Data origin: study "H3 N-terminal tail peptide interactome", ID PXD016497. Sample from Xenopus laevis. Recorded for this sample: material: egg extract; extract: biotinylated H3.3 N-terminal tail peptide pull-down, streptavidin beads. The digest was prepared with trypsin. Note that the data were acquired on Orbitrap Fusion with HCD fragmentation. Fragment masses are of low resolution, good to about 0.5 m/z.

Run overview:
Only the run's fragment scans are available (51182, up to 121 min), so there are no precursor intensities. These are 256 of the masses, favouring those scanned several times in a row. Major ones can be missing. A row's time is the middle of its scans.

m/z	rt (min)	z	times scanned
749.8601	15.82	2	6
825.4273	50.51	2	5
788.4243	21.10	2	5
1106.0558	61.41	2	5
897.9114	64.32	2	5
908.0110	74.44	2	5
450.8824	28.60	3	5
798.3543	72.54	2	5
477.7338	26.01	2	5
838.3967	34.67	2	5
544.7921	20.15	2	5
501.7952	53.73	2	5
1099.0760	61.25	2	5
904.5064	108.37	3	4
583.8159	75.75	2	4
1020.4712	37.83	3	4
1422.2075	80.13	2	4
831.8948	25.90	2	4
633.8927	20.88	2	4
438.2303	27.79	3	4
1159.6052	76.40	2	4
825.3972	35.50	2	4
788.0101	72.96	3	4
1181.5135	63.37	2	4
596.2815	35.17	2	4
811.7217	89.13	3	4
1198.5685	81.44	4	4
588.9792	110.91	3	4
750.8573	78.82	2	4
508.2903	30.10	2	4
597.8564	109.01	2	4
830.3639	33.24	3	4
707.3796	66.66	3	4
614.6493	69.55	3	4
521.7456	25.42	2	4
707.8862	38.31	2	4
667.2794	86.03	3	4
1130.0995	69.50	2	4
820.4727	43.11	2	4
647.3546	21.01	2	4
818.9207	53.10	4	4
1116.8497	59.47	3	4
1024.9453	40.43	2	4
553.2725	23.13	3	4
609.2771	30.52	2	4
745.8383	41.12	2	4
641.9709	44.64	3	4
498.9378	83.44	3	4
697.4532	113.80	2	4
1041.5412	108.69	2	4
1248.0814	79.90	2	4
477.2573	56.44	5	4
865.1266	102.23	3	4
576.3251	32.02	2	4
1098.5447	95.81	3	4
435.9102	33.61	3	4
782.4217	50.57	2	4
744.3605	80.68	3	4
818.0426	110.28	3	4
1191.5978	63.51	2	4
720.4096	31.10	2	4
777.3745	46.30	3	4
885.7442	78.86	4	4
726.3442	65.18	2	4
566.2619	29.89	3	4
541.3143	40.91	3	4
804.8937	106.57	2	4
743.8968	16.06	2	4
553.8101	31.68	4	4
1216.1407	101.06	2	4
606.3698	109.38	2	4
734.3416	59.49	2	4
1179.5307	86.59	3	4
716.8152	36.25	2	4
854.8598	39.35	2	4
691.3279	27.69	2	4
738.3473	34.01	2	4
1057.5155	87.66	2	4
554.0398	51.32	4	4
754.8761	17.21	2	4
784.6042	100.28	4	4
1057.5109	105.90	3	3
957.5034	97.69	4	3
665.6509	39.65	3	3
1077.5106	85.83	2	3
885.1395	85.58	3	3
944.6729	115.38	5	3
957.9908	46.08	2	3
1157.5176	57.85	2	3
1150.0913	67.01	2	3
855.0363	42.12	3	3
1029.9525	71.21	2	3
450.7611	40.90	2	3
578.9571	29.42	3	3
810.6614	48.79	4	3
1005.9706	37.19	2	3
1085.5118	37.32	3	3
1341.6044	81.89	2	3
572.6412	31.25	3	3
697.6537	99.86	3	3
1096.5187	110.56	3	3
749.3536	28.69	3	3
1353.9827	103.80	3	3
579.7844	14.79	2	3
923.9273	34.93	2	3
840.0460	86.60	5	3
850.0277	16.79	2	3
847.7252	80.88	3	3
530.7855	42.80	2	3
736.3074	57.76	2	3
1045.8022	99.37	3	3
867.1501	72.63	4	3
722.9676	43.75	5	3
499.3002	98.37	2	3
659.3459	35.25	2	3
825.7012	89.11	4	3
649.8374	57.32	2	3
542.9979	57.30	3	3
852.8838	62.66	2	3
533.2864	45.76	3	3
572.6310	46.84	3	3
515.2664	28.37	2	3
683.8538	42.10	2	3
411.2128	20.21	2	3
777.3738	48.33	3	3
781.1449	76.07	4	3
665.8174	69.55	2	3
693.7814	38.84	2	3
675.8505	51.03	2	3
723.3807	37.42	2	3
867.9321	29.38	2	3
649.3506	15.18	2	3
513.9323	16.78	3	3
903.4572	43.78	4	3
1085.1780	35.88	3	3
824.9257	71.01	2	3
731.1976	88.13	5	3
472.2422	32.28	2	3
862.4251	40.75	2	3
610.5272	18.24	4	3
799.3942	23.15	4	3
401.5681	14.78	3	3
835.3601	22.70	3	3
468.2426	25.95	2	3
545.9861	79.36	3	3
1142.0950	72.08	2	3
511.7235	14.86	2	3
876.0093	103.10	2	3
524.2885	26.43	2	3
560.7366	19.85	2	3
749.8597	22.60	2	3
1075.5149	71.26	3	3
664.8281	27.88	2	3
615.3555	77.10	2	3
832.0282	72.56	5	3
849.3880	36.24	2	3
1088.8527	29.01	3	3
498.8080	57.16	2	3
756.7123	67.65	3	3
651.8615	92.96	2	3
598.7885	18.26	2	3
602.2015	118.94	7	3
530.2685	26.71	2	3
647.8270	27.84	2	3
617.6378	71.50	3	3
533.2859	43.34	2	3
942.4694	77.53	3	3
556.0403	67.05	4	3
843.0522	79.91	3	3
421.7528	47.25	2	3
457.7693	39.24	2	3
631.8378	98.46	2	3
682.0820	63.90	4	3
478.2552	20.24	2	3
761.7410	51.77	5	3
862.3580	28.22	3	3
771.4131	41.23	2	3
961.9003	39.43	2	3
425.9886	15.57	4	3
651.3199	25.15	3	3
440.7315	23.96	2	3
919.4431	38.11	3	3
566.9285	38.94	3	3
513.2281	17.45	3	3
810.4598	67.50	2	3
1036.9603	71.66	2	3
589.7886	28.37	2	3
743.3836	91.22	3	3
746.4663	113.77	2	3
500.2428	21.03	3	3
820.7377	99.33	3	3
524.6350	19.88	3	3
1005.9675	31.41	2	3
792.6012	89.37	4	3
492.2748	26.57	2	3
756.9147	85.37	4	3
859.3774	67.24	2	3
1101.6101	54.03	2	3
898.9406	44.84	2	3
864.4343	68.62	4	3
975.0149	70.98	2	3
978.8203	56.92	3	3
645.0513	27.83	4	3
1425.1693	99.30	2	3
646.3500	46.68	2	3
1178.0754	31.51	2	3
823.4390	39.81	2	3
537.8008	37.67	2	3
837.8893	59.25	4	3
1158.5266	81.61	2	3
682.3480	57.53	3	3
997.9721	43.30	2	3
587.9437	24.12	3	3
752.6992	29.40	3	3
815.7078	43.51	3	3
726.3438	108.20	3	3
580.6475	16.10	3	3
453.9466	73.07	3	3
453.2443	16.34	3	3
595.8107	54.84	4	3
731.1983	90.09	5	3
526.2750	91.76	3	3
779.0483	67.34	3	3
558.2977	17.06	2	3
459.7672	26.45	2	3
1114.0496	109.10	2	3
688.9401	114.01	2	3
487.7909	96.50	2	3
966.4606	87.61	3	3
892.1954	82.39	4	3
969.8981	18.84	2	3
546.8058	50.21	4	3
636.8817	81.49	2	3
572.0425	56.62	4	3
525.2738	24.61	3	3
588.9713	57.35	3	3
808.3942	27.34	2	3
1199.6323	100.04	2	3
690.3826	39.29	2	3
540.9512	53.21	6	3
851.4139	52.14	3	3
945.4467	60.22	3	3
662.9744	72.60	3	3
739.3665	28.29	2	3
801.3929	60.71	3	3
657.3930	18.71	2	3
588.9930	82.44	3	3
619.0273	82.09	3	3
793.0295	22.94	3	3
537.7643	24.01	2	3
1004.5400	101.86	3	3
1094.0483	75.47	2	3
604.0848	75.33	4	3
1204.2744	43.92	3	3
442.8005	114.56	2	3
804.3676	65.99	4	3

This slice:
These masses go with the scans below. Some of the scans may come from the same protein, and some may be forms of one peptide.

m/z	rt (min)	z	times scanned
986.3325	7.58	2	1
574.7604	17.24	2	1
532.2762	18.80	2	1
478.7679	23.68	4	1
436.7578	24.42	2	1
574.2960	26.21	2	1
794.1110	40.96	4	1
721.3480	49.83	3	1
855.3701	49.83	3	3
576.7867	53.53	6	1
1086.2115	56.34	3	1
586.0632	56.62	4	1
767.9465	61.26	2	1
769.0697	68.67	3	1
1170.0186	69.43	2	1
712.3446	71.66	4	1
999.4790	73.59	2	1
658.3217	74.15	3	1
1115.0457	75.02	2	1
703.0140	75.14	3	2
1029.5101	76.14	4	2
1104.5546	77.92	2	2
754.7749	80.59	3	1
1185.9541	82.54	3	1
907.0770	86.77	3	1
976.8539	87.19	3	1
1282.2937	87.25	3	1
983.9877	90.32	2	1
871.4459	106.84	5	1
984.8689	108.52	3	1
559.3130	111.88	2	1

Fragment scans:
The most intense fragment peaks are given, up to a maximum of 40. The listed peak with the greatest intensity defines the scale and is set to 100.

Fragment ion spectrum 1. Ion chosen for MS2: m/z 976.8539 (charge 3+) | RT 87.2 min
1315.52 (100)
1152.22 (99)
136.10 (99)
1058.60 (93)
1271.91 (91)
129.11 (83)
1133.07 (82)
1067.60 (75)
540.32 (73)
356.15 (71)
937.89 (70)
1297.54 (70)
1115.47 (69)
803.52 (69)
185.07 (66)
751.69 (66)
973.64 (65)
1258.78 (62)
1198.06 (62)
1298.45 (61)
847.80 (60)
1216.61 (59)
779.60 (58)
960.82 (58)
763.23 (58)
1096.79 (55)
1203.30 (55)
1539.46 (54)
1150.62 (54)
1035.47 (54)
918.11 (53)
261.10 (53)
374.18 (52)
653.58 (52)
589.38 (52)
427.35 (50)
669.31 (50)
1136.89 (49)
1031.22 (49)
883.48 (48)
Peak identities: none
Matches: unassigned

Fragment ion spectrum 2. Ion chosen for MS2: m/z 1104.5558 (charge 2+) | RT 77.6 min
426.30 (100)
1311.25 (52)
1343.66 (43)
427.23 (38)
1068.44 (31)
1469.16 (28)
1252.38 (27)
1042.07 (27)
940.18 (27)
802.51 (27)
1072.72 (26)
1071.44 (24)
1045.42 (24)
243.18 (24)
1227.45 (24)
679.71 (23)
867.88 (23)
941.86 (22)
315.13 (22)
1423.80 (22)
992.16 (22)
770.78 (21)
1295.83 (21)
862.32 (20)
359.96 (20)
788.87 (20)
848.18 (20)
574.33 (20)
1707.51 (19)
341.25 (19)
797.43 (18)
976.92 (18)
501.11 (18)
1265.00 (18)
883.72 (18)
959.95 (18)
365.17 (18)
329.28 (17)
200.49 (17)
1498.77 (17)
Peak identities: none
Matches: no confident match

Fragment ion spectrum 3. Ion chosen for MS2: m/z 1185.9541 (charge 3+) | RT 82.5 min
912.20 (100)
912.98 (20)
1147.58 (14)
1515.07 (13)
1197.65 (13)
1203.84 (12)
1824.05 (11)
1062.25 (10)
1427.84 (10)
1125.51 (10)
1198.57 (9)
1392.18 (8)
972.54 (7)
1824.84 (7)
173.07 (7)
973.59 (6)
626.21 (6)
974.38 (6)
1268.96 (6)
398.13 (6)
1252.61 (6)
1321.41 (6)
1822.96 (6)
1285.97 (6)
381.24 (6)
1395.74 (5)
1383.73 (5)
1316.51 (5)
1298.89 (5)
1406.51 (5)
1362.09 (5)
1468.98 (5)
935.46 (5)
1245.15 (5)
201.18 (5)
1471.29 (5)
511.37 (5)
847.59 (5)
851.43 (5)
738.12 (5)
Peak identities: 972.54 -> y9; 1197.65 -> y11 +PK; 1822.96 -> y18; 912.20 -> y18++; 1062.25 -> y21++ +NSV; 1147.58 -> y23++ +AV; 1203.84 -> y24++ +I; 201.18 -> b2 +TV; 398.13 -> b5-H2O; 511.37 -> b6-H2O; 1316.51 -> b15-H2O; 1392.18 -> y28++ or b30++; 1198.57 -> y11 isotope
Matches:
1. TVGSALSSAGMTSIAVNSVPPVSSSAPKPTSWAAIAR [0.90]
Source protein: YTH domain-containing family protein (ythdf3.L, A0A8J1L057)

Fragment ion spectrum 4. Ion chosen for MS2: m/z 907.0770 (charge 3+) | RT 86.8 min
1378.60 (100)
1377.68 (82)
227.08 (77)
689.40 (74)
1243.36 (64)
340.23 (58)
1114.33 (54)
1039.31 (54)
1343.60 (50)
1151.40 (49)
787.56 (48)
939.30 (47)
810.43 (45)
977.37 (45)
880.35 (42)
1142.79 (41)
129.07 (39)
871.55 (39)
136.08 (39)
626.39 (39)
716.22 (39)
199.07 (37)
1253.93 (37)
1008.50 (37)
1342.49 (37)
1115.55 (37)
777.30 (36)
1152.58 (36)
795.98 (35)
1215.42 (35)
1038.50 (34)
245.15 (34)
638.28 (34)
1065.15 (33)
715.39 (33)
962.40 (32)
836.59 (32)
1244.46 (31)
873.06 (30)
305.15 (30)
Peak identities: 305.15 -> y3 +ASK; 810.43 -> y7; 939.30 -> y8 +E; 1038.50 -> y9 +V; 1151.40 -> y10 +L; 1377.68 -> y12 +PE; 689.40 -> y12++; 626.39 -> b7; 1114.33 -> b11; 1342.49 -> b13 +EV; 129.07 -> y1-H2O; 1243.36 -> b12 or b23++; 1152.58 -> y10 isotope
Matches:
1. APLASGEEEDDEVPELVENFDEASK [0.90]
Source protein: Transcription factor BTF3 (XELAEV_18008152mg, A0A974E2H6)

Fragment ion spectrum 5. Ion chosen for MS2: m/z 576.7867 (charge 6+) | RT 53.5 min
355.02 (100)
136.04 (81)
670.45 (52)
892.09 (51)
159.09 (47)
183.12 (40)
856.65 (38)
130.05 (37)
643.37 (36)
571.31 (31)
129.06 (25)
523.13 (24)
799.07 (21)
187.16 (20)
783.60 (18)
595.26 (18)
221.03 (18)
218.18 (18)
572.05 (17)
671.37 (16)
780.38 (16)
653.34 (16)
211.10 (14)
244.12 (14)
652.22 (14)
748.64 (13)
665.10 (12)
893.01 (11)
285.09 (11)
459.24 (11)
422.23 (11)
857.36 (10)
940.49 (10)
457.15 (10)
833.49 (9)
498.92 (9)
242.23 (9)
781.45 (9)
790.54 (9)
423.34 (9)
Peak identities: none
Matches: not identified

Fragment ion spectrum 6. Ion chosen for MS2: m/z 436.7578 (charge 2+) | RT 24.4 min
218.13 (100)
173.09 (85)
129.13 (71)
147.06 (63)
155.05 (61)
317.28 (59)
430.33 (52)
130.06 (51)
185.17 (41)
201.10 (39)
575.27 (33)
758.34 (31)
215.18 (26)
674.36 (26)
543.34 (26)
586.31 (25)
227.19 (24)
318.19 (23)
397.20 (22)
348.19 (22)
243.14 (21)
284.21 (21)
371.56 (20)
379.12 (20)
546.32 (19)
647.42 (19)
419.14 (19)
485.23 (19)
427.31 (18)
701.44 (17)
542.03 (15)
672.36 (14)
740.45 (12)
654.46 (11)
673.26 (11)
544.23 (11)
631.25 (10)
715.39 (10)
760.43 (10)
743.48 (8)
Peak identities: 147.06 -> y1 +K; 218.13 -> y2 +A; 317.28 -> y3 +V; 430.33 -> y4 +L; 543.34 -> y5 +I; 672.36 -> y6 +E; 743.48 -> y7 +A; 201.10 -> b2 +EA; 129.13 -> y1-H2O; 654.46 -> y6-H2O; 173.09 -> a2; 544.23 -> y5 isotope
Matches:
1. EAEILVAK [0.99]
Source protein: T-complex protein 1 subunit beta (cct2.S, Q8AVB7)

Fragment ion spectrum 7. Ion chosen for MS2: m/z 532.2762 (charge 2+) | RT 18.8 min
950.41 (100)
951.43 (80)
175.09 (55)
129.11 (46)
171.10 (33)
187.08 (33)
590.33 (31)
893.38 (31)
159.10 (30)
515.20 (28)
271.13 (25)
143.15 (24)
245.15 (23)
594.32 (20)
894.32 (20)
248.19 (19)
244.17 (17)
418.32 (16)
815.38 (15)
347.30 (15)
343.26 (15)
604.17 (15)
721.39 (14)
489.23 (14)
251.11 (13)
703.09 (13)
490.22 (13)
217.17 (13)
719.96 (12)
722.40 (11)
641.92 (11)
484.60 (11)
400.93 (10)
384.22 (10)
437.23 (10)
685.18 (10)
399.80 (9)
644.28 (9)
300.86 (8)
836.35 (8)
Peak identities: 248.19 -> y2 +TK; 347.30 -> y3 +V; 418.32 -> y4 +A; 489.23 -> y5 +A; 245.15 -> y5++; 590.33 -> y6 +T; 721.39 -> y7 +M; 836.35 -> y8 +D; 893.38 -> y9 +G; 950.41 -> y10 +G; 171.10 -> b2 +IG; 343.26 -> b4 +GD; 129.11 -> y1-H2O; 143.15 -> a2; 894.32 -> y9 isotope
Matches:
1. IGGDMTAAVTK [0.99]
Source protein: YTH domain-containing family protein (ythdf3.L, A0A8J1L057)

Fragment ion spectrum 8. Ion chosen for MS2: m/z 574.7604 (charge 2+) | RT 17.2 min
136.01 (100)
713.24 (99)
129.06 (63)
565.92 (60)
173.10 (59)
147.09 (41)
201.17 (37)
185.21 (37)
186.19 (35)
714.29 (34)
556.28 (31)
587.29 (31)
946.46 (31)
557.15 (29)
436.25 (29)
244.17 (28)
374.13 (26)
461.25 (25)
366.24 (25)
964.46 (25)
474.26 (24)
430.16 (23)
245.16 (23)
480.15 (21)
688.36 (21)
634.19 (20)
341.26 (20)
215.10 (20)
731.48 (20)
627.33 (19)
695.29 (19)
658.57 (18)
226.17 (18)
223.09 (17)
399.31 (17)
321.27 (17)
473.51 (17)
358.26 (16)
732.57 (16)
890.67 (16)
Peak identities: 695.29 -> b7-H2O; 436.25 -> y3 or b4; 713.24 -> y6 or b7; 565.92 -> precursor-H2O++; 136.01 -> immonium Y
Matches:
1. QGSYGGYFNR [0.90]
Source protein: Eukaryotic translation initiation factor 3 subunit C (eif3c, Q4QR58)

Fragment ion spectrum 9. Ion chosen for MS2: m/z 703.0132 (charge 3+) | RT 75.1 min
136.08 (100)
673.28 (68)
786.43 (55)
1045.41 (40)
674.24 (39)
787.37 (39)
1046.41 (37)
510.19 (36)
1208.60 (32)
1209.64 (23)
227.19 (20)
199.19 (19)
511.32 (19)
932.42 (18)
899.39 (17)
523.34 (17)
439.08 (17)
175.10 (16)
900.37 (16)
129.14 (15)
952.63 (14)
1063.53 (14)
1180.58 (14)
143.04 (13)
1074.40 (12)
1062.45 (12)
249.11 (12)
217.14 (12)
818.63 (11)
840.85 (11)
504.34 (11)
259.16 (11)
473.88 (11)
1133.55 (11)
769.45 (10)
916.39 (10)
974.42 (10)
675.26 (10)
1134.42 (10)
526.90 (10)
Peak identities: 175.10 -> y1 +R; 439.08 -> y3 +YT; 510.19 -> y4 +A; 673.28 -> y5 +Y; 786.43 -> y6 +L; 899.39 -> y7 +L; 1062.45 -> y8 +Y; 1133.55 -> y9 +A; 932.42 -> y16++; 974.42 -> b9; 1045.41 -> b10 +A; 523.34 -> b10++; 1208.60 -> b11 +Y; 916.39 -> b16++; 259.16 -> y2-NH3; 217.14 -> a2; 136.08 -> immonium Y; 674.24 -> y5 isotope; 1209.64 -> b11 isotope
Matches:
1. MLDDRGNTAAYLLYAYTR [0.99]
Source protein: Arginine--tRNA ligase, cytoplasmic (rars1.S, A0A1L8GVE9)

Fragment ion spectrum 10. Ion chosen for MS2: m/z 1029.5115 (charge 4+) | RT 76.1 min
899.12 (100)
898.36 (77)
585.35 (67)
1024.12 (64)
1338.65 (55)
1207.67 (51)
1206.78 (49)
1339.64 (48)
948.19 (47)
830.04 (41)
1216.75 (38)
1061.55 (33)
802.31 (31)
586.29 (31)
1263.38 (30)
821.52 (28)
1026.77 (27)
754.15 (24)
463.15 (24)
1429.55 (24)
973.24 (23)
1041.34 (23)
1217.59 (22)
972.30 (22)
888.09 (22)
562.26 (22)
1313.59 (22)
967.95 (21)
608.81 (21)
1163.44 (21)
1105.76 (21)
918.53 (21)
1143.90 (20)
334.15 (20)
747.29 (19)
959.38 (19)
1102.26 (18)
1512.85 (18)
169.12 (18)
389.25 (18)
Peak identities: 389.25 -> y3 +LEK; 585.35 -> y5 +PV; 821.52 -> y7 +VH; 1338.65 -> y12; 1512.85 -> y14 +SS; 898.36 -> y17++ +PVS; 948.19 -> y18++ +V; 1263.38 -> y36+++; 747.29 -> b7; 1216.75 -> b11; 608.81 -> b11++; 802.31 -> b15++; 1061.55 -> b20++; 972.30 -> b9-NH3; 1024.12 -> b19-H2O++; 1102.26 -> b21-H2O++; 586.29 -> y5 isotope; 1217.59 -> b11 isotope; 1339.64 -> y12 isotope
Matches:
1. NRGTGFNQNNLSGNENFSLGVVPVSSSPSGFEVHPVLEK [0.90]
Source protein: YTH domain-containing family protein (ythdf3.L, A0A8J1L057)

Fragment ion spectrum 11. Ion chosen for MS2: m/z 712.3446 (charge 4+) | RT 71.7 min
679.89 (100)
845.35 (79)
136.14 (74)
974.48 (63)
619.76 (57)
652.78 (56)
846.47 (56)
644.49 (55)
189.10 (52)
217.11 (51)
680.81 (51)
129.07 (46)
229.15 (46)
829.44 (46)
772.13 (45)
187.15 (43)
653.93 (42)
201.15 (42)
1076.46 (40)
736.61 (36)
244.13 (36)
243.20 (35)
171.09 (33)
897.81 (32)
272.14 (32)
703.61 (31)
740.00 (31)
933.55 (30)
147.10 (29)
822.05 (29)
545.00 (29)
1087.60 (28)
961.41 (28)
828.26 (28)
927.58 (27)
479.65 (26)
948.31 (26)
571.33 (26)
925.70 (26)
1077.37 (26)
Peak identities: 147.10 -> y1 +K; 845.35 -> y9; 974.48 -> y10 +E; 1087.60 -> y11 +I; 644.49 -> y13++ +AE; 679.89 -> y14++ +A; 736.61 -> y15++ +L; 772.13 -> y16++ +A; 829.44 -> y17++ +D; 217.11 -> b2 +SE; 961.41 -> b9; 1076.46 -> b10 +D; 652.78 -> b12++ +LD; 129.07 -> y1-H2O; 571.33 -> y5-H2O; 189.10 -> a2; 933.55 -> a9; 846.47 -> y9 isotope; 1077.37 -> b10 isotope
Matches:
1. SEESAKDDVDLDALAAEIEGAGAAKDQK [0.90]
Source protein: Eukaryotic translation initiation factor 5B (LOC108709719, A0A8J1MFI4)

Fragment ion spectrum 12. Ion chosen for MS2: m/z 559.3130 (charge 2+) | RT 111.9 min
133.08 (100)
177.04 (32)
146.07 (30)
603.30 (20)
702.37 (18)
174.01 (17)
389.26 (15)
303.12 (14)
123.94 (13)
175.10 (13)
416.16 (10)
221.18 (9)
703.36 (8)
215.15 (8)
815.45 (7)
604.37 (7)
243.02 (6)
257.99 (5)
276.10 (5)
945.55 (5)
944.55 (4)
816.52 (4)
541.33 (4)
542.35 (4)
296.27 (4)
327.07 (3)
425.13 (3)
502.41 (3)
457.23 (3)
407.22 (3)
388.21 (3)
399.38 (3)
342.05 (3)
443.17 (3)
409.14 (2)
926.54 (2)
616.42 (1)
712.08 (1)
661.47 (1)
Peak identities: 276.10 -> y2 +EK; 389.26 -> y3 +L; 502.41 -> y4 +I; 603.30 -> y5 +T; 702.37 -> y6 +V; 815.45 -> y7 +L; 944.55 -> y8 +E; 174.01 -> b1 +[+42.0106]-M; 303.12 -> b2 +E; 416.16 -> b3 +L; 926.54 -> y8-H2O; 146.07 -> a1; 388.21 -> a3; 604.37 -> y5 isotope; 703.36 -> y6 isotope; 816.52 -> y7 isotope
Matches:
1. [+42.0106]-MELVTILEK [0.99]
Source protein: Importin subunit beta (kpnb1, P52297)

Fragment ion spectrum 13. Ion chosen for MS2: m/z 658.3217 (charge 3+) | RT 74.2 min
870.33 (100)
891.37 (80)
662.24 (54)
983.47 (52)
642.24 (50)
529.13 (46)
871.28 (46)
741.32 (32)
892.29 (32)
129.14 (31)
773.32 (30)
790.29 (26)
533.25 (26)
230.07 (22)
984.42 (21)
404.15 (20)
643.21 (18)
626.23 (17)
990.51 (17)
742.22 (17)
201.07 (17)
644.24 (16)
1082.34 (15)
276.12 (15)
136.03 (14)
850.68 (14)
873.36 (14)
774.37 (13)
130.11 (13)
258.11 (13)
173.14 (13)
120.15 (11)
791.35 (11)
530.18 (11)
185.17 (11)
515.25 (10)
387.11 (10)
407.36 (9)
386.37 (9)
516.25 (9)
Peak identities: 276.12 -> y2 +EK; 404.15 -> y4 +GA; 533.25 -> y5 +E; 662.24 -> y6 +E; 790.29 -> y7 +Q; 891.37 -> y8 +T; 990.51 -> y9 +V; 529.13 -> b4; 642.24 -> b5 +I; 741.32 -> b6 +V; 870.33 -> b7 +E; 983.47 -> b8 +I; 129.14 -> y1-H2O; 258.11 -> y2-H2O; 387.11 -> y4-NH3; 515.25 -> y5-H2O; 773.32 -> y7-NH3; 873.36 -> y8-H2O; 120.15 -> immonium F; 530.18 -> b4 isotope; 643.21 -> b5 isotope; 742.22 -> b6 isotope; 774.37 -> y7-NH3 isotope; 871.28 -> b7 isotope; 892.29 -> y8 isotope; 984.42 -> b8 isotope
Matches:
1. DEFHIVEIVTQEEGAEK [0.99]
Source protein: Nucleoplasmin (npm2.L, Q6GQG6)

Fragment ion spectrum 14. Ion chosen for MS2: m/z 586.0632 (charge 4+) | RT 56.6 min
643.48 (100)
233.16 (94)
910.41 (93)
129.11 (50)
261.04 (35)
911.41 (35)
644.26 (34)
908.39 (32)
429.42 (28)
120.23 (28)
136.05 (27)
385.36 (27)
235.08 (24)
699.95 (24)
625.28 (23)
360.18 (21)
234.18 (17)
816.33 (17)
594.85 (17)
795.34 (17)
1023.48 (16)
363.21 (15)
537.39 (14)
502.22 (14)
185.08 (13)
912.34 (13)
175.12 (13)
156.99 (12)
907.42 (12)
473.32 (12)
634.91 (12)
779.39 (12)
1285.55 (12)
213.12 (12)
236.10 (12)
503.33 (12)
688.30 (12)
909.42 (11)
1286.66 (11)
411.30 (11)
Peak identities: 175.12 -> y1 +R; 411.30 -> y3 +VH; 688.30 -> y5 +NY; 816.33 -> y6 +Q; 537.39 -> y8++ +EK; 594.85 -> y9++ +D; 1285.55 -> y10 +P; 643.48 -> y10++; 429.42 -> y10+++; 129.11 -> a2; 136.05 -> immonium Y; 1286.66 -> y10 isotope
Matches:
1. GVPYVINVTLPDEKQNYVHR [0.90]
Source protein: ATP-dependent RNA helicase DDX1 (ddx1, A2VD92)

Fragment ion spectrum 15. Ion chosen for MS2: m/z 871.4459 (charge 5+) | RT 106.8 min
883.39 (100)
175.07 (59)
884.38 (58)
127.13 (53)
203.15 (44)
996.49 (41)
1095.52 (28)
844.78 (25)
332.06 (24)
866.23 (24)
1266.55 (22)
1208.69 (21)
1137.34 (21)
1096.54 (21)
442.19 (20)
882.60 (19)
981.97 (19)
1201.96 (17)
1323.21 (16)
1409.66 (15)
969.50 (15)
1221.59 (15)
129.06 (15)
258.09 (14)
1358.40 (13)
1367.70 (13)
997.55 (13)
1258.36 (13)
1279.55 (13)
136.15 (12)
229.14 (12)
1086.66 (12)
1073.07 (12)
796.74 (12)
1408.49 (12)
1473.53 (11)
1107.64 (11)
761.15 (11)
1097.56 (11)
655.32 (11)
Peak identities: 655.32 -> y5; 883.39 -> y7 +PM; 442.19 -> y7++; 996.49 -> y8 +L; 1095.52 -> y9 +V; 1208.69 -> y10 +I; 1279.55 -> y11 +A; 1266.55 -> y22++; 844.78 -> y22+++; 1409.66 -> y25++ +DIG; 203.15 -> b2 +AM; 332.06 -> b3 +E; 1473.53 -> b26++; 129.06 -> y1-H2O; 258.09 -> y2-H2O; 175.07 -> a2; 136.15 -> immonium Y; 884.38 -> y7 isotope; 997.55 -> y8 isotope; 1096.54 -> y9 isotope
Matches:
1. AMEVDERPTEQYSDIGGLDKQIQELVEAIVLPMNHKEK [0.90]
Source protein: 26S proteasome regulatory subunit 6A-A (psmc3-a, O42587) (or a close relative)

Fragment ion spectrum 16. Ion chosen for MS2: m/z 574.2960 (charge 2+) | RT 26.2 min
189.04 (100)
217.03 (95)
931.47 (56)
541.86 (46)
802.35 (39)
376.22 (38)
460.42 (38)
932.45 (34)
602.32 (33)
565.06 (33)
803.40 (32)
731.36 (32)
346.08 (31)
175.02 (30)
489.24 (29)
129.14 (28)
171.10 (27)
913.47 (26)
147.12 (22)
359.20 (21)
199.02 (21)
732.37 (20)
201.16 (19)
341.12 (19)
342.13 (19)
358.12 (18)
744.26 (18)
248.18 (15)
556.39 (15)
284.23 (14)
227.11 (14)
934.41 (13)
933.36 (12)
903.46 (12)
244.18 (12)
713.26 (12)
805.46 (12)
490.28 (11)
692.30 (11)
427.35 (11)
Peak identities: 147.12 -> y1 +K; 248.18 -> y2 +T; 376.22 -> y3 +Q; 489.24 -> y4 +L; 602.32 -> y5 +L; 731.36 -> y6 +E; 802.35 -> y7 +A; 931.47 -> y8 +E; 217.03 -> b2 +SE; 346.08 -> b3 +E; 129.14 -> y1-H2O; 358.12 -> y3-H2O; 359.20 -> y3-NH3; 913.47 -> y8-H2O; 199.02 -> b2-H2O; 189.04 -> a2; 565.06 -> precursor-H2O++; 490.28 -> y4 isotope; 932.45 -> y8 isotope
Matches:
1. SEEAELLQTK [0.99]
Source protein: Structural maintenance of chromosomes protein 2 (smc2, P50533)

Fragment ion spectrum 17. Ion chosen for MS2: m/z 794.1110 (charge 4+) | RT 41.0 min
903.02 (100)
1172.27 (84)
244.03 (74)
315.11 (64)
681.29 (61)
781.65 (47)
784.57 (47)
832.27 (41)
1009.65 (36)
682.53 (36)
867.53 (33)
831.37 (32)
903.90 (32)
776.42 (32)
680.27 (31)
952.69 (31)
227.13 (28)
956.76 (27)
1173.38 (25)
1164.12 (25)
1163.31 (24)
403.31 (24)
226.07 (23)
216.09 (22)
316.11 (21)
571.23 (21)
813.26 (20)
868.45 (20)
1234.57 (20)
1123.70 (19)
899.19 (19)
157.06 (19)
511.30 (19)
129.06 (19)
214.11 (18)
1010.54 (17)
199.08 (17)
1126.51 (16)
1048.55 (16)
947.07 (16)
Peak identities: 403.31 -> y3 +KKK; 1048.55 -> y9; 1234.57 -> y11 +AD; 832.27 -> y15++; 867.53 -> y16++ +A; 903.02 -> y17++ +A; 952.69 -> y18++ +V; 1009.65 -> y19++ +N; 1123.70 -> y21++ +EV; 1172.27 -> y22++ +P; 781.65 -> y22+++; 244.03 -> b2 +NE; 315.11 -> b3 +A; 831.37 -> b8; 129.06 -> y1-H2O; 226.07 -> b2-H2O; 227.13 -> b2-NH3; 571.23 -> b6-NH3; 813.26 -> b8-H2O; 216.09 -> a2
Matches:
1. NEAMAANEPEVNVAAAEVEADDDNEGDKKK [0.90]
Source protein: Eukaryotic translation initiation factor 5B (LOC108709719, A0A8J1MFI4)

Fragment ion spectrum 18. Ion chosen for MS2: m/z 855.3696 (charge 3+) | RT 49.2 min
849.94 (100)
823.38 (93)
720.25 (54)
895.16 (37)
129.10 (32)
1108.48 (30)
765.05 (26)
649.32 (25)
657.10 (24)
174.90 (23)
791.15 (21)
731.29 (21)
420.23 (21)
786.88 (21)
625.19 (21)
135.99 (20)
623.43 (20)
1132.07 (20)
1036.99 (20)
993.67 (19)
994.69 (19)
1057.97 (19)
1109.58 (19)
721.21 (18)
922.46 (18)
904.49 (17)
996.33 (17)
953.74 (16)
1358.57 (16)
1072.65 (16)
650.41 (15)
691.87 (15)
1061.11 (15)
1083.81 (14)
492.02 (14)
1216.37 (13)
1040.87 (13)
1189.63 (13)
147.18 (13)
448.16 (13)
Peak identities: none
Matches: none found

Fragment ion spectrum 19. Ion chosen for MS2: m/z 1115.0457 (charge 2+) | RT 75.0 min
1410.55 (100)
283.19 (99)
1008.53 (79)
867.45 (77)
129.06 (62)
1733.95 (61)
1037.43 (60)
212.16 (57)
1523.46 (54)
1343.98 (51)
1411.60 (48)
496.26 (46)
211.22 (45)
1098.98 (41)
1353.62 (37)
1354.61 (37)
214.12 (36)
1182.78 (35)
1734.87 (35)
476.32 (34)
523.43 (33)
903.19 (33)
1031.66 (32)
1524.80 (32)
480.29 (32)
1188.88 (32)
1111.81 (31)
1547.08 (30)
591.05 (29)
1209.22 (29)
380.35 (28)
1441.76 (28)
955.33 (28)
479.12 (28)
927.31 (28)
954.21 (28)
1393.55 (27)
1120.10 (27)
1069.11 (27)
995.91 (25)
Peak identities: 1353.62 -> y11; 1410.55 -> y12 +G; 1733.95 -> y15 +PIL; 867.45 -> y15++; 903.19 -> y16++ +A; 1008.53 -> y18++ +PN; 214.12 -> b2 +VN; 496.26 -> b5 +PNA; 129.06 -> y1-H2O; 1037.43 -> y8-H2O; 1393.55 -> y12-NH3; 479.12 -> b5-NH3; 283.19 -> a3; 1354.61 -> y11 isotope; 1411.60 -> y12 isotope; 1734.87 -> y15 isotope
Matches:
1. VNPNAPILGPSNTFSEWEEK [0.90]
Source protein: UBX domain-containing protein (XELAEV_18046471mg, A0A974BTC9)

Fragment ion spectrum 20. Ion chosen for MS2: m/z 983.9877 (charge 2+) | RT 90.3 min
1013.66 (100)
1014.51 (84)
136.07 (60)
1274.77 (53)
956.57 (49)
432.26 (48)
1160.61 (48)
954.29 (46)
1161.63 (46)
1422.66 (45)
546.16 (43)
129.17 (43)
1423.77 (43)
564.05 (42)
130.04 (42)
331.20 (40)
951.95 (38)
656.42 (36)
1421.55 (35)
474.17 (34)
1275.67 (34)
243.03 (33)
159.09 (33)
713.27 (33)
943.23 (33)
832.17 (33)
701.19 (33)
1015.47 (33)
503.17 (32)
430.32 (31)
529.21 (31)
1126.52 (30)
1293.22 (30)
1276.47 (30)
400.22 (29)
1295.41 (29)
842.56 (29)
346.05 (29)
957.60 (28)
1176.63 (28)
Peak identities: 331.20 -> y3 +AIK; 432.26 -> y4 +T; 956.57 -> y8; 1013.66 -> y9 +G; 1160.61 -> y10 +F; 1274.77 -> y11 +N; 1421.55 -> y12 +F; 546.16 -> b5; 954.29 -> b8 +FNF; 1422.66 -> b12; 129.17 -> y1-H2O; 842.56 -> y7-NH3; 400.22 -> b4-NH3; 529.21 -> b5-NH3; 159.09 -> immonium W; 957.60 -> y8 isotope; 1275.67 -> y11 isotope; 1423.77 -> b12 isotope
Matches:
1. SSNQEFNFGPWQLTAIK [0.99]
Source protein: TIP41-like protein (tiprl, Q6IRA8)

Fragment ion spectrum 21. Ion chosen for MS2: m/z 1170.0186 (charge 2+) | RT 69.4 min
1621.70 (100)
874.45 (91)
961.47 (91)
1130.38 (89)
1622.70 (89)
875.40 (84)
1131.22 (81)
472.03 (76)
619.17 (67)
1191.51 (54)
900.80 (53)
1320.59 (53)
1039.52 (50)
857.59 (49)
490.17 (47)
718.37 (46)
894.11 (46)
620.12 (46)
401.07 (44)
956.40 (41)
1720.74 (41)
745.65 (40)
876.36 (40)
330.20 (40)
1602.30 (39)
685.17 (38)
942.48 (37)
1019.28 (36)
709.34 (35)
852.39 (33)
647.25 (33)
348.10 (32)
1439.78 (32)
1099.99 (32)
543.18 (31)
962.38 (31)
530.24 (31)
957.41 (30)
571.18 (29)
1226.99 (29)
Peak identities: 490.17 -> y3 +WER; 874.45 -> y7; 961.47 -> y8 +S; 1191.51 -> y10 +ET; 1320.59 -> y11 +E; 1621.70 -> y14 +SDV; 1720.74 -> y15 +V; 401.07 -> b4; 718.37 -> b7 +AFV; 619.17 -> y4 or b6; 962.38 -> y8 isotope; 1622.70 -> y14 isotope
Matches:
1. AAEEAFVSDVEETSPGTEWER [0.99]
Source protein: Clathrin light chain (clta.L, Q0IH96)

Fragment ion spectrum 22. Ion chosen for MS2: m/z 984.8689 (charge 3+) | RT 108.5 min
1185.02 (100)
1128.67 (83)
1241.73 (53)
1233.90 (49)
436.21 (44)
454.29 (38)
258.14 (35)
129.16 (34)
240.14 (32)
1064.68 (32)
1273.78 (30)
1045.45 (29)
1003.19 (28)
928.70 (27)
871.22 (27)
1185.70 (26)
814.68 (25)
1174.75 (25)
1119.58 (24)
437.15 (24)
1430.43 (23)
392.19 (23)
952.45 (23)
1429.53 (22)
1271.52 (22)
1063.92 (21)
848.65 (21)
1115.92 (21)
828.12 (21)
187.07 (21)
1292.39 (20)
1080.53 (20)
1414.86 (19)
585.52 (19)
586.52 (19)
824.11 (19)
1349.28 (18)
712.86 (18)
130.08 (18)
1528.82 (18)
Peak identities: 392.19 -> y4; 848.65 -> y8; 1174.75 -> y11 +GRI; 1271.52 -> y12 +P; 1429.53 -> y14 +GT; 1528.82 -> y15 +V; 814.68 -> y16++ +V; 871.22 -> y17++ +I; 928.70 -> y18++ +D; 1063.92 -> y21++ +NGV; 1185.02 -> y23++ +LE; 828.12 -> y24+++ +I; 258.14 -> b2 +EQ; 585.52 -> b5 +LTI; 712.86 -> b13++; 129.16 -> y1-H2O; 187.07 -> y2-NH3; 240.14 -> b2-H2O; 454.29 -> b4-H2O; 1080.53 -> b10-NH3; 1119.58 -> y22-NH3++ or y22-H2O++; 1430.43 -> y14 isotope
Matches:
1. EQLTILENGVDIVVGTPGRIDDLISTGK [0.90]
Source protein: ATP-dependent RNA helicase DDX1 (ddx1, A2VD92)

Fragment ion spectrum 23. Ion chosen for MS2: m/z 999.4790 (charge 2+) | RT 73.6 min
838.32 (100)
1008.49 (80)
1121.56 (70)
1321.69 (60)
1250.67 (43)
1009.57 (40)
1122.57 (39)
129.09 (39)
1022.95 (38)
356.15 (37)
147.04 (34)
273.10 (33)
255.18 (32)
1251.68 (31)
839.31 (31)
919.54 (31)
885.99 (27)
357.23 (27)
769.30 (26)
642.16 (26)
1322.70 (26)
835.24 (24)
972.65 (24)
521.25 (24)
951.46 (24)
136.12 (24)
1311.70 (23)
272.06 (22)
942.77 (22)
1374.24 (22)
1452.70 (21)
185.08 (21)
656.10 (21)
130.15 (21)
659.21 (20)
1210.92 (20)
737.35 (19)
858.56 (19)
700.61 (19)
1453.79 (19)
Peak identities: 147.04 -> y1 +K; 521.25 -> y4 +FQV; 737.35 -> y6 +ES; 838.32 -> y7 +T; 951.46 -> y8 +I; 1008.49 -> y9 +G; 1121.56 -> y10 +L; 1250.67 -> y11 +E; 1321.69 -> y12 +A; 1452.70 -> y13 +M; 942.77 -> y18++; 273.10 -> b3 +NGT; 129.09 -> y1-H2O; 659.21 -> b7-H2O; 356.15 -> b4-H2O or y3-H2O; 839.31 -> y7 isotope; 1009.57 -> y9 isotope; 1122.57 -> y10 isotope; 1251.68 -> y11 isotope; 1322.70 -> y12 isotope; 1453.79 -> y13 isotope
Matches:
1. NGTTGDMAELGITESFQVK [0.99]
Source protein: T-complex protein 1 subunit beta (cct2.S, Q8AVB7)

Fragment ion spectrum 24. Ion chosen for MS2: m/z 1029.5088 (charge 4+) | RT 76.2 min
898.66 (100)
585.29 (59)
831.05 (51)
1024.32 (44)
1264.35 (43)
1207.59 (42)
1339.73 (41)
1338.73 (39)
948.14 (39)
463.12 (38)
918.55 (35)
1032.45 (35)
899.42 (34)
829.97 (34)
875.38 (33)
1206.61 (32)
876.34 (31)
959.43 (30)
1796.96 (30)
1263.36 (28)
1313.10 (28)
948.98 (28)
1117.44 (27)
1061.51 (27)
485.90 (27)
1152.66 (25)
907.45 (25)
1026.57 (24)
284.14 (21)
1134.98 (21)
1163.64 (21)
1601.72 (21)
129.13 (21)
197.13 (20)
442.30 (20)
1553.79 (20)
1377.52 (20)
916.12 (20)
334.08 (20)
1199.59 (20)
The same precursor as scan 10 and at about the same time. The peaks in common include scan 10's b20++, y5, y12, y17++, y18++ and y36+++.
Peak identities: 585.29 -> y5; 1338.73 -> y12; 898.66 -> y17++; 948.14 -> y18++ +V; 1263.36 -> y36+++; 875.38 -> b8; 1061.51 -> b20++; 129.13 -> y1-H2O; 1199.59 -> y23++ or b11-NH3; 1339.73 -> y12 isotope
Matches:
1. NRGTGFNQNNLSGNENFSLGVVPVSSSPSGFEVHPVLEK [0.60]
2. something unlisted [0.40]
Source protein: YTH domain-containing family protein (ythdf3.L, A0A8J1L057), if the peptide is right

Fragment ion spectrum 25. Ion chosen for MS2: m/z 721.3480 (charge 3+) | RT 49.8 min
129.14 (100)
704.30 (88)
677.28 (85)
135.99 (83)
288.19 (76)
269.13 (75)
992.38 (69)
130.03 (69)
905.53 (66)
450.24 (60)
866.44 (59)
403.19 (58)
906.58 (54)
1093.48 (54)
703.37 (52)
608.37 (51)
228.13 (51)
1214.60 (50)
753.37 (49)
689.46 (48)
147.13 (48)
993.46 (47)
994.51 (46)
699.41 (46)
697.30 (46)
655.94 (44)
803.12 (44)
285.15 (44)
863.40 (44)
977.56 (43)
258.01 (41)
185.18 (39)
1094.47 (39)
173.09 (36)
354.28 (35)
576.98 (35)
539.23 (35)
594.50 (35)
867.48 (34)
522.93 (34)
Peak identities: 147.13 -> y1 +K; 450.24 -> y4 +SIC; 677.28 -> y6 +VQ; 905.53 -> y8 +EV; 992.38 -> y9 +S; 1093.48 -> y10 +T; 269.13 -> b2 +MH; 129.14 -> y1-H2O; 993.46 -> y9 isotope; 1094.47 -> y10 isotope
Matches:
1. MHTADIGGQGTTSEVVQSICK [0.90]
Source protein: Isocitrate dehydrogenase [NAD] subunit, mitochondrial (XELAEV_18041787mg, A0A974C2M7)

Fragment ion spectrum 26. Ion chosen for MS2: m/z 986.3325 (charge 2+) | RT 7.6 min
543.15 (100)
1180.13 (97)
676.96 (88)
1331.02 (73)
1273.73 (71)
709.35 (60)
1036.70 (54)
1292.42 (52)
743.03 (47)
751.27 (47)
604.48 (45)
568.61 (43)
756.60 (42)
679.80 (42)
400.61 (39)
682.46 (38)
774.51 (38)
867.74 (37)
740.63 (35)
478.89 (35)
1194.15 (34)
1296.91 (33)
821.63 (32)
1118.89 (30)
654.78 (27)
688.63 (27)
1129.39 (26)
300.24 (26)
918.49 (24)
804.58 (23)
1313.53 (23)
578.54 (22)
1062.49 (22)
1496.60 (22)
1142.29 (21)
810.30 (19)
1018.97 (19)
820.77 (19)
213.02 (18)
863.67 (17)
Peak identities: none
Matches: no reliable match

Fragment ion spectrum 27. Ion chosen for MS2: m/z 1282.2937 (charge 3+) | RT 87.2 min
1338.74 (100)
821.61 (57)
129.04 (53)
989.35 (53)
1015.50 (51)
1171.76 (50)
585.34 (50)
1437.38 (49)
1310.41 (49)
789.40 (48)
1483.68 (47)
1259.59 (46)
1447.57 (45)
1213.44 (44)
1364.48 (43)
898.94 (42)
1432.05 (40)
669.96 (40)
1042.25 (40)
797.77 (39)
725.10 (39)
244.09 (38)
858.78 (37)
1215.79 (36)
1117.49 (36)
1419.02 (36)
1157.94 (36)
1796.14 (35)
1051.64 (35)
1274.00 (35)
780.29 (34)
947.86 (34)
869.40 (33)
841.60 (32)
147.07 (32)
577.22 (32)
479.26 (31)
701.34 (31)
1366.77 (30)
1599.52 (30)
Against scan 10, this peptide measures about 270.16 Da lighter. Recurring here: that scan's y5, y7, y12 and y18++.
Peak identities: 147.07 -> y1 +K; 585.34 -> y5; 821.61 -> y7 +VH; 1338.74 -> y12; 669.96 -> y12++; 1599.52 -> y15 +SSS; 1796.14 -> y17 +PV; 947.86 -> y18++ +V; 1447.57 -> b14; 129.04 -> y1-H2O; 701.34 -> b7-H2O; 1015.50 -> b10-H2O
Matches:
1. GTGFNQNNLSGNENFSLGVVPVSSSPSGFEVHPVLEK [0.60]
2. something unlisted [0.40]
Source protein: YTH domain-containing family protein (ythdf3.L, A0A8J1L057), if the peptide is right

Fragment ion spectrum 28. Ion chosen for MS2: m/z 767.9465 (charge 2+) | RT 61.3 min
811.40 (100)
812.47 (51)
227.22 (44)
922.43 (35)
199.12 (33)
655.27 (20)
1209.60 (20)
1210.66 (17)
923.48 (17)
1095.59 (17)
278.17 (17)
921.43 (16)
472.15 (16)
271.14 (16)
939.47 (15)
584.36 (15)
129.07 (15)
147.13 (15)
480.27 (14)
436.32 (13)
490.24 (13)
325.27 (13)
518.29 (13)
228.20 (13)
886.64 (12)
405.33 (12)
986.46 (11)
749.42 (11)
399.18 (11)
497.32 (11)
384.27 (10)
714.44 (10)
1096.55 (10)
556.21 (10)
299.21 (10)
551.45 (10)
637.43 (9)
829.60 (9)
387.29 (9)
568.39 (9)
Peak identities: 147.13 -> y1 +K; 405.33 -> y3 +EE; 518.29 -> y4 +I; 714.44 -> y6 +PV; 811.40 -> y7 +P; 939.47 -> y8 +Q; 1095.59 -> y10 +GV; 1209.60 -> y11 +N; 227.22 -> b2 +LL; 497.32 -> b5 +VNG; 129.07 -> y1-H2O; 921.43 -> y8-H2O; 922.43 -> y8-NH3; 480.27 -> b5-NH3; 199.12 -> a2; 568.39 -> a6; 812.47 -> y7 isotope; 923.48 -> y8-NH3 isotope; 1096.55 -> y10 isotope; 1210.66 -> y11 isotope
Matches:
1. LLVNGVQPPVIEEK [0.99]
Source protein: Arginine--tRNA ligase, cytoplasmic (rars1.S, A0A1L8GVE9)

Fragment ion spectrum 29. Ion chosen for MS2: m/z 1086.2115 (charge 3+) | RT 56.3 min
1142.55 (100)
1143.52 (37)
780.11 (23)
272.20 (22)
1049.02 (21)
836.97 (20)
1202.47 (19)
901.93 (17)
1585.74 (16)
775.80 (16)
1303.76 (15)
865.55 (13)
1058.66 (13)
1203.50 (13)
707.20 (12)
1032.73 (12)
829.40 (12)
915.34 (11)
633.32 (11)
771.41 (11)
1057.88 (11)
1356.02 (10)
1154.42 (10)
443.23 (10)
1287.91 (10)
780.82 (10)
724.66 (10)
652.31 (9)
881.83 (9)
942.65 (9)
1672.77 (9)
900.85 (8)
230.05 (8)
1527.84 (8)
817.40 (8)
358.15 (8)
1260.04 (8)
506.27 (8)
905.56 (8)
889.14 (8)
Peak identities: 633.32 -> y5; 817.40 -> y7 +AI; 1142.55 -> y10 +PLD; 1356.02 -> y12 +NV; 1527.84 -> y14 +AT; 1032.73 -> b10; 1202.47 -> b12 +GI; 1303.76 -> b13 +T; 652.31 -> b13++; 780.82 -> b15++ +QQ; 1672.77 -> b16 +I; 836.97 -> b16++; 865.55 -> b17++ +G; 900.85 -> b18++ +A; 771.41 -> b15-H2O++; 942.65 -> b19-H2O++; 1154.42 -> b23-H2O++; 358.15 -> b3-H2O or y3-H2O; 1143.52 -> y10 isotope; 1203.50 -> b12 isotope
Matches:
1. HTHVQDGEAGGITQQIGATNVPLDAIQEQTK [0.90]
Source protein: Eukaryotic translation initiation factor 5B (LOC108709719, A0A8J1MFI4)

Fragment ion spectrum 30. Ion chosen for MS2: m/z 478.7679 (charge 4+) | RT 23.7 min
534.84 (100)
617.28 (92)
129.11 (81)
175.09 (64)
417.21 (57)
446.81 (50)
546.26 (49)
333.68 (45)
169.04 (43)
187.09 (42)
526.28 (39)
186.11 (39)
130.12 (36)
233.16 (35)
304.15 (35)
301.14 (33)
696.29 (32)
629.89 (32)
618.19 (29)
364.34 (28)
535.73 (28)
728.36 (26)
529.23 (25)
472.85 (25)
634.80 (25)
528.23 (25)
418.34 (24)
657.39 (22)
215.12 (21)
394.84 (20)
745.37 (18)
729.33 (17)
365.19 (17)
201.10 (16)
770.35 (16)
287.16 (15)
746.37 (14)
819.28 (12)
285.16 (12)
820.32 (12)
Peak identities: 175.09 -> y1 +R; 304.15 -> y2 +E; 417.21 -> y3 +L; 546.26 -> y4 +E; 617.28 -> y5 +A; 745.37 -> y6 +Q; 287.16 -> b3 +KTG; 285.16 -> b8+++; 534.84 -> b10++ +TD; 528.23 -> y4-H2O; 529.23 -> y4-NH3; 728.36 -> y6-NH3; 618.19 -> y5 isotope
Matches:
1. KTGQKPVLTDVQAELER [0.99]
Source protein: Dynein light intermediate chain (dync1li1.L, Q7ZXE7)

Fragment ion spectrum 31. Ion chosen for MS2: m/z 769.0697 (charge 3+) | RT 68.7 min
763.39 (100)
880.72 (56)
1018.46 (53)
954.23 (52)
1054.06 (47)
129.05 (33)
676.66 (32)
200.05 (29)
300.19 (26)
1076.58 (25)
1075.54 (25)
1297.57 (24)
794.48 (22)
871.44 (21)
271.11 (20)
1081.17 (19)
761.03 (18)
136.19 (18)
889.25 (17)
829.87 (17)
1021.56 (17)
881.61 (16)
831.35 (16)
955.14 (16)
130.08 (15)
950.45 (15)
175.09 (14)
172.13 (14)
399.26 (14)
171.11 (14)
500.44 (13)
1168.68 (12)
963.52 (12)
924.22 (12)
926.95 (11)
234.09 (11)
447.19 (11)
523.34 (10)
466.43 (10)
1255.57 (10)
Peak identities: 175.09 -> y1 +R; 889.25 -> y8; 1018.46 -> y9 +E; 794.48 -> y14++; 829.87 -> y15++ +A; 880.72 -> y16++ +T; 954.23 -> y17++ +F; 200.05 -> b2 +QA; 271.11 -> b3 +A; 172.13 -> a2; 399.26 -> b4 or y3-NH3; 871.44 -> y8-H2O or y16-H2O++; 763.39 -> precursor-H2O+++
Matches:
1. QAAQFTASVQRVESELSGQIR [0.90]
Source protein: Mediator of RNA polymerase II transcription subunit 11 (med11, Q68EW7)

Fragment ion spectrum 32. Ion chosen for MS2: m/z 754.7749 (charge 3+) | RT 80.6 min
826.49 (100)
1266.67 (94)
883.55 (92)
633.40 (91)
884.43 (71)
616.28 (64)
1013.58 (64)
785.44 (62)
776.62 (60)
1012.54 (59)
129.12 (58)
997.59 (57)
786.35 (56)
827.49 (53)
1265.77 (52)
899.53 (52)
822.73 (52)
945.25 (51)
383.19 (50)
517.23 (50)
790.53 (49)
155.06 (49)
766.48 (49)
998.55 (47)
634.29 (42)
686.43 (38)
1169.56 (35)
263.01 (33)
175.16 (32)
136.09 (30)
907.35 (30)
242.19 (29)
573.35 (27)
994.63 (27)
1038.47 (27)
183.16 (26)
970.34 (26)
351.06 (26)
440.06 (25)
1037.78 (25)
Peak identities: 175.16 -> y1 +R; 517.23 -> y4 +TQI; 616.28 -> y5 +V; 826.49 -> y7 +PI; 883.55 -> y8 +G; 1012.54 -> y9 +E; 1265.77 -> y12 +PGV; 633.40 -> y12++; 242.19 -> b2 +LK; 573.35 -> b5 +ESD; 686.43 -> b6 +I; 785.44 -> b7 +V; 997.59 -> b9 +IV; 994.63 -> y9-H2O; 827.49 -> y7 isotope
Matches:
1. LKESDIVIVPGVEGPIVTQIR [0.99]
Source protein: Eukaryotic translation initiation factor 5B (LOC108709719, A0A8J1MFI4)

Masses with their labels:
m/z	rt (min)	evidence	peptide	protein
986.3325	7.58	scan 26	unknown	-
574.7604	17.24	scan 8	QGSYGGYFNR	eif3c
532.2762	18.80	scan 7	IGGDMTAAVTK	ythdf3.L
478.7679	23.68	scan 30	KTGQKPVLTDVQAELER	dync1li1.L
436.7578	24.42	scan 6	EAEILVAK	cct2.S
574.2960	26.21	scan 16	SEEAELLQTK	smc2
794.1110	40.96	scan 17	NEAMAANEPEVNVAAAEVEADDDNEGDKKK	Eukaryotic translation initiation factor 5B (A0A8J1MFI4)
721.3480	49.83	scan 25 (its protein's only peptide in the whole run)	MHTADIGGQGTTSEVVQSICK	Isocitrate dehydrogenase [NAD] subunit, mitochondrial (A0A974C2M7) (rests on one peptide)
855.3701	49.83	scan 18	unknown	-
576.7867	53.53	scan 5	unknown	-
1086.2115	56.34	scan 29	HTHVQDGEAGGITQQIGATNVPLDAIQEQTK	Eukaryotic translation initiation factor 5B (A0A8J1MFI4)
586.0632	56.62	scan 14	GVPYVINVTLPDEKQNYVHR	ddx1
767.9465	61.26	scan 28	LLVNGVQPPVIEEK	rars1.S
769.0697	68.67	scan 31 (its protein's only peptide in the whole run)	QAAQFTASVQRVESELSGQIR	med11 (rests on one peptide)
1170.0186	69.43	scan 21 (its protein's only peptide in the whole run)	AAEEAFVSDVEETSPGTEWER	clta.L (rests on one peptide)
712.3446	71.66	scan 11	SEESAKDDVDLDALAAEIEGAGAAKDQK	Eukaryotic translation initiation factor 5B (A0A8J1MFI4)
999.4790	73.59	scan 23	NGTTGDMAELGITESFQVK	cct2.S
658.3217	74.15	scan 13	DEFHIVEIVTQEEGAEK	npm2.L
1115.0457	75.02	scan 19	VNPNAPILGPSNTFSEWEEK	UBX domain-containing protein (A0A974BTC9)
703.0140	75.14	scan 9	MLDDRGNTAAYLLYAYTR	rars1.S
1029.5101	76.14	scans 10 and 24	NRGTGFNQNNLSGNENFSLGVVPVSSSPSGFEVHPVLEK	ythdf3.L
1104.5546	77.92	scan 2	unknown	-
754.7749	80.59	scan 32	LKESDIVIVPGVEGPIVTQIR	Eukaryotic translation initiation factor 5B (A0A8J1MFI4)
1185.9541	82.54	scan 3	TVGSALSSAGMTSIAVNSVPPVSSSAPKPTSWAAIAR	ythdf3.L
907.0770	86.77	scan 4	APLASGEEEDDEVPELVENFDEASK	Transcription factor BTF3 (A0A974E2H6)
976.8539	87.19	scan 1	unknown	-
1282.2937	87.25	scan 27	GTGFNQNNLSGNENFSLGVVPVSSSPSGFEVHPVLEK (uncertain)	ythdf3.L, if the peptide is right
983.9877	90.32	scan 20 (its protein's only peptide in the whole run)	SSNQEFNFGPWQLTAIK	tiprl (rests on one peptide)
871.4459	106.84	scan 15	AMEVDERPTEQYSDIGGLDKQIQELVEAIVLPMNHKEK	psmc3-a (or a close relative)
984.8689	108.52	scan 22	EQLTILENGVDIVVGTPGRIDDLISTGK	ddx1
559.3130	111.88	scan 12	[+42.0106]-MELVTILEK	kpnb1

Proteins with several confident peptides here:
- Scans 3, 7 and 10: 3 peptides of YTH domain-containing family protein (ythdf3.L, A0A8J1L057). These scans cover residues 199-246 and 351-389 of its 577 residues. Scans 24 and 27 may belong here too.
- Scans 6 and 23: 2 peptides of T-complex protein 1 subunit beta (cct2.S, Q8AVB7). These scans cover residues 112-119 and 482-500 of its 535 residues.
- Scans 9 and 28: 2 peptides of Arginine--tRNA ligase, cytoplasmic (rars1.S, A0A1L8GVE9). These scans cover residues 178-191 and 523-540 of its 660 residues.
- Scans 11, 17, 29 and 32: 4 peptides of Eukaryotic translation initiation factor 5B (LOC108709719, A0A8J1MFI4). These scans cover residues 9-36, 271-300, 648-678 and 877-897 of its 1215 residues.
- Scans 14 and 22: 2 peptides of ATP-dependent RNA helicase DDX1 (ddx1, A2VD92). These scans cover residues 331-358 and 583-602 of its 740 residues.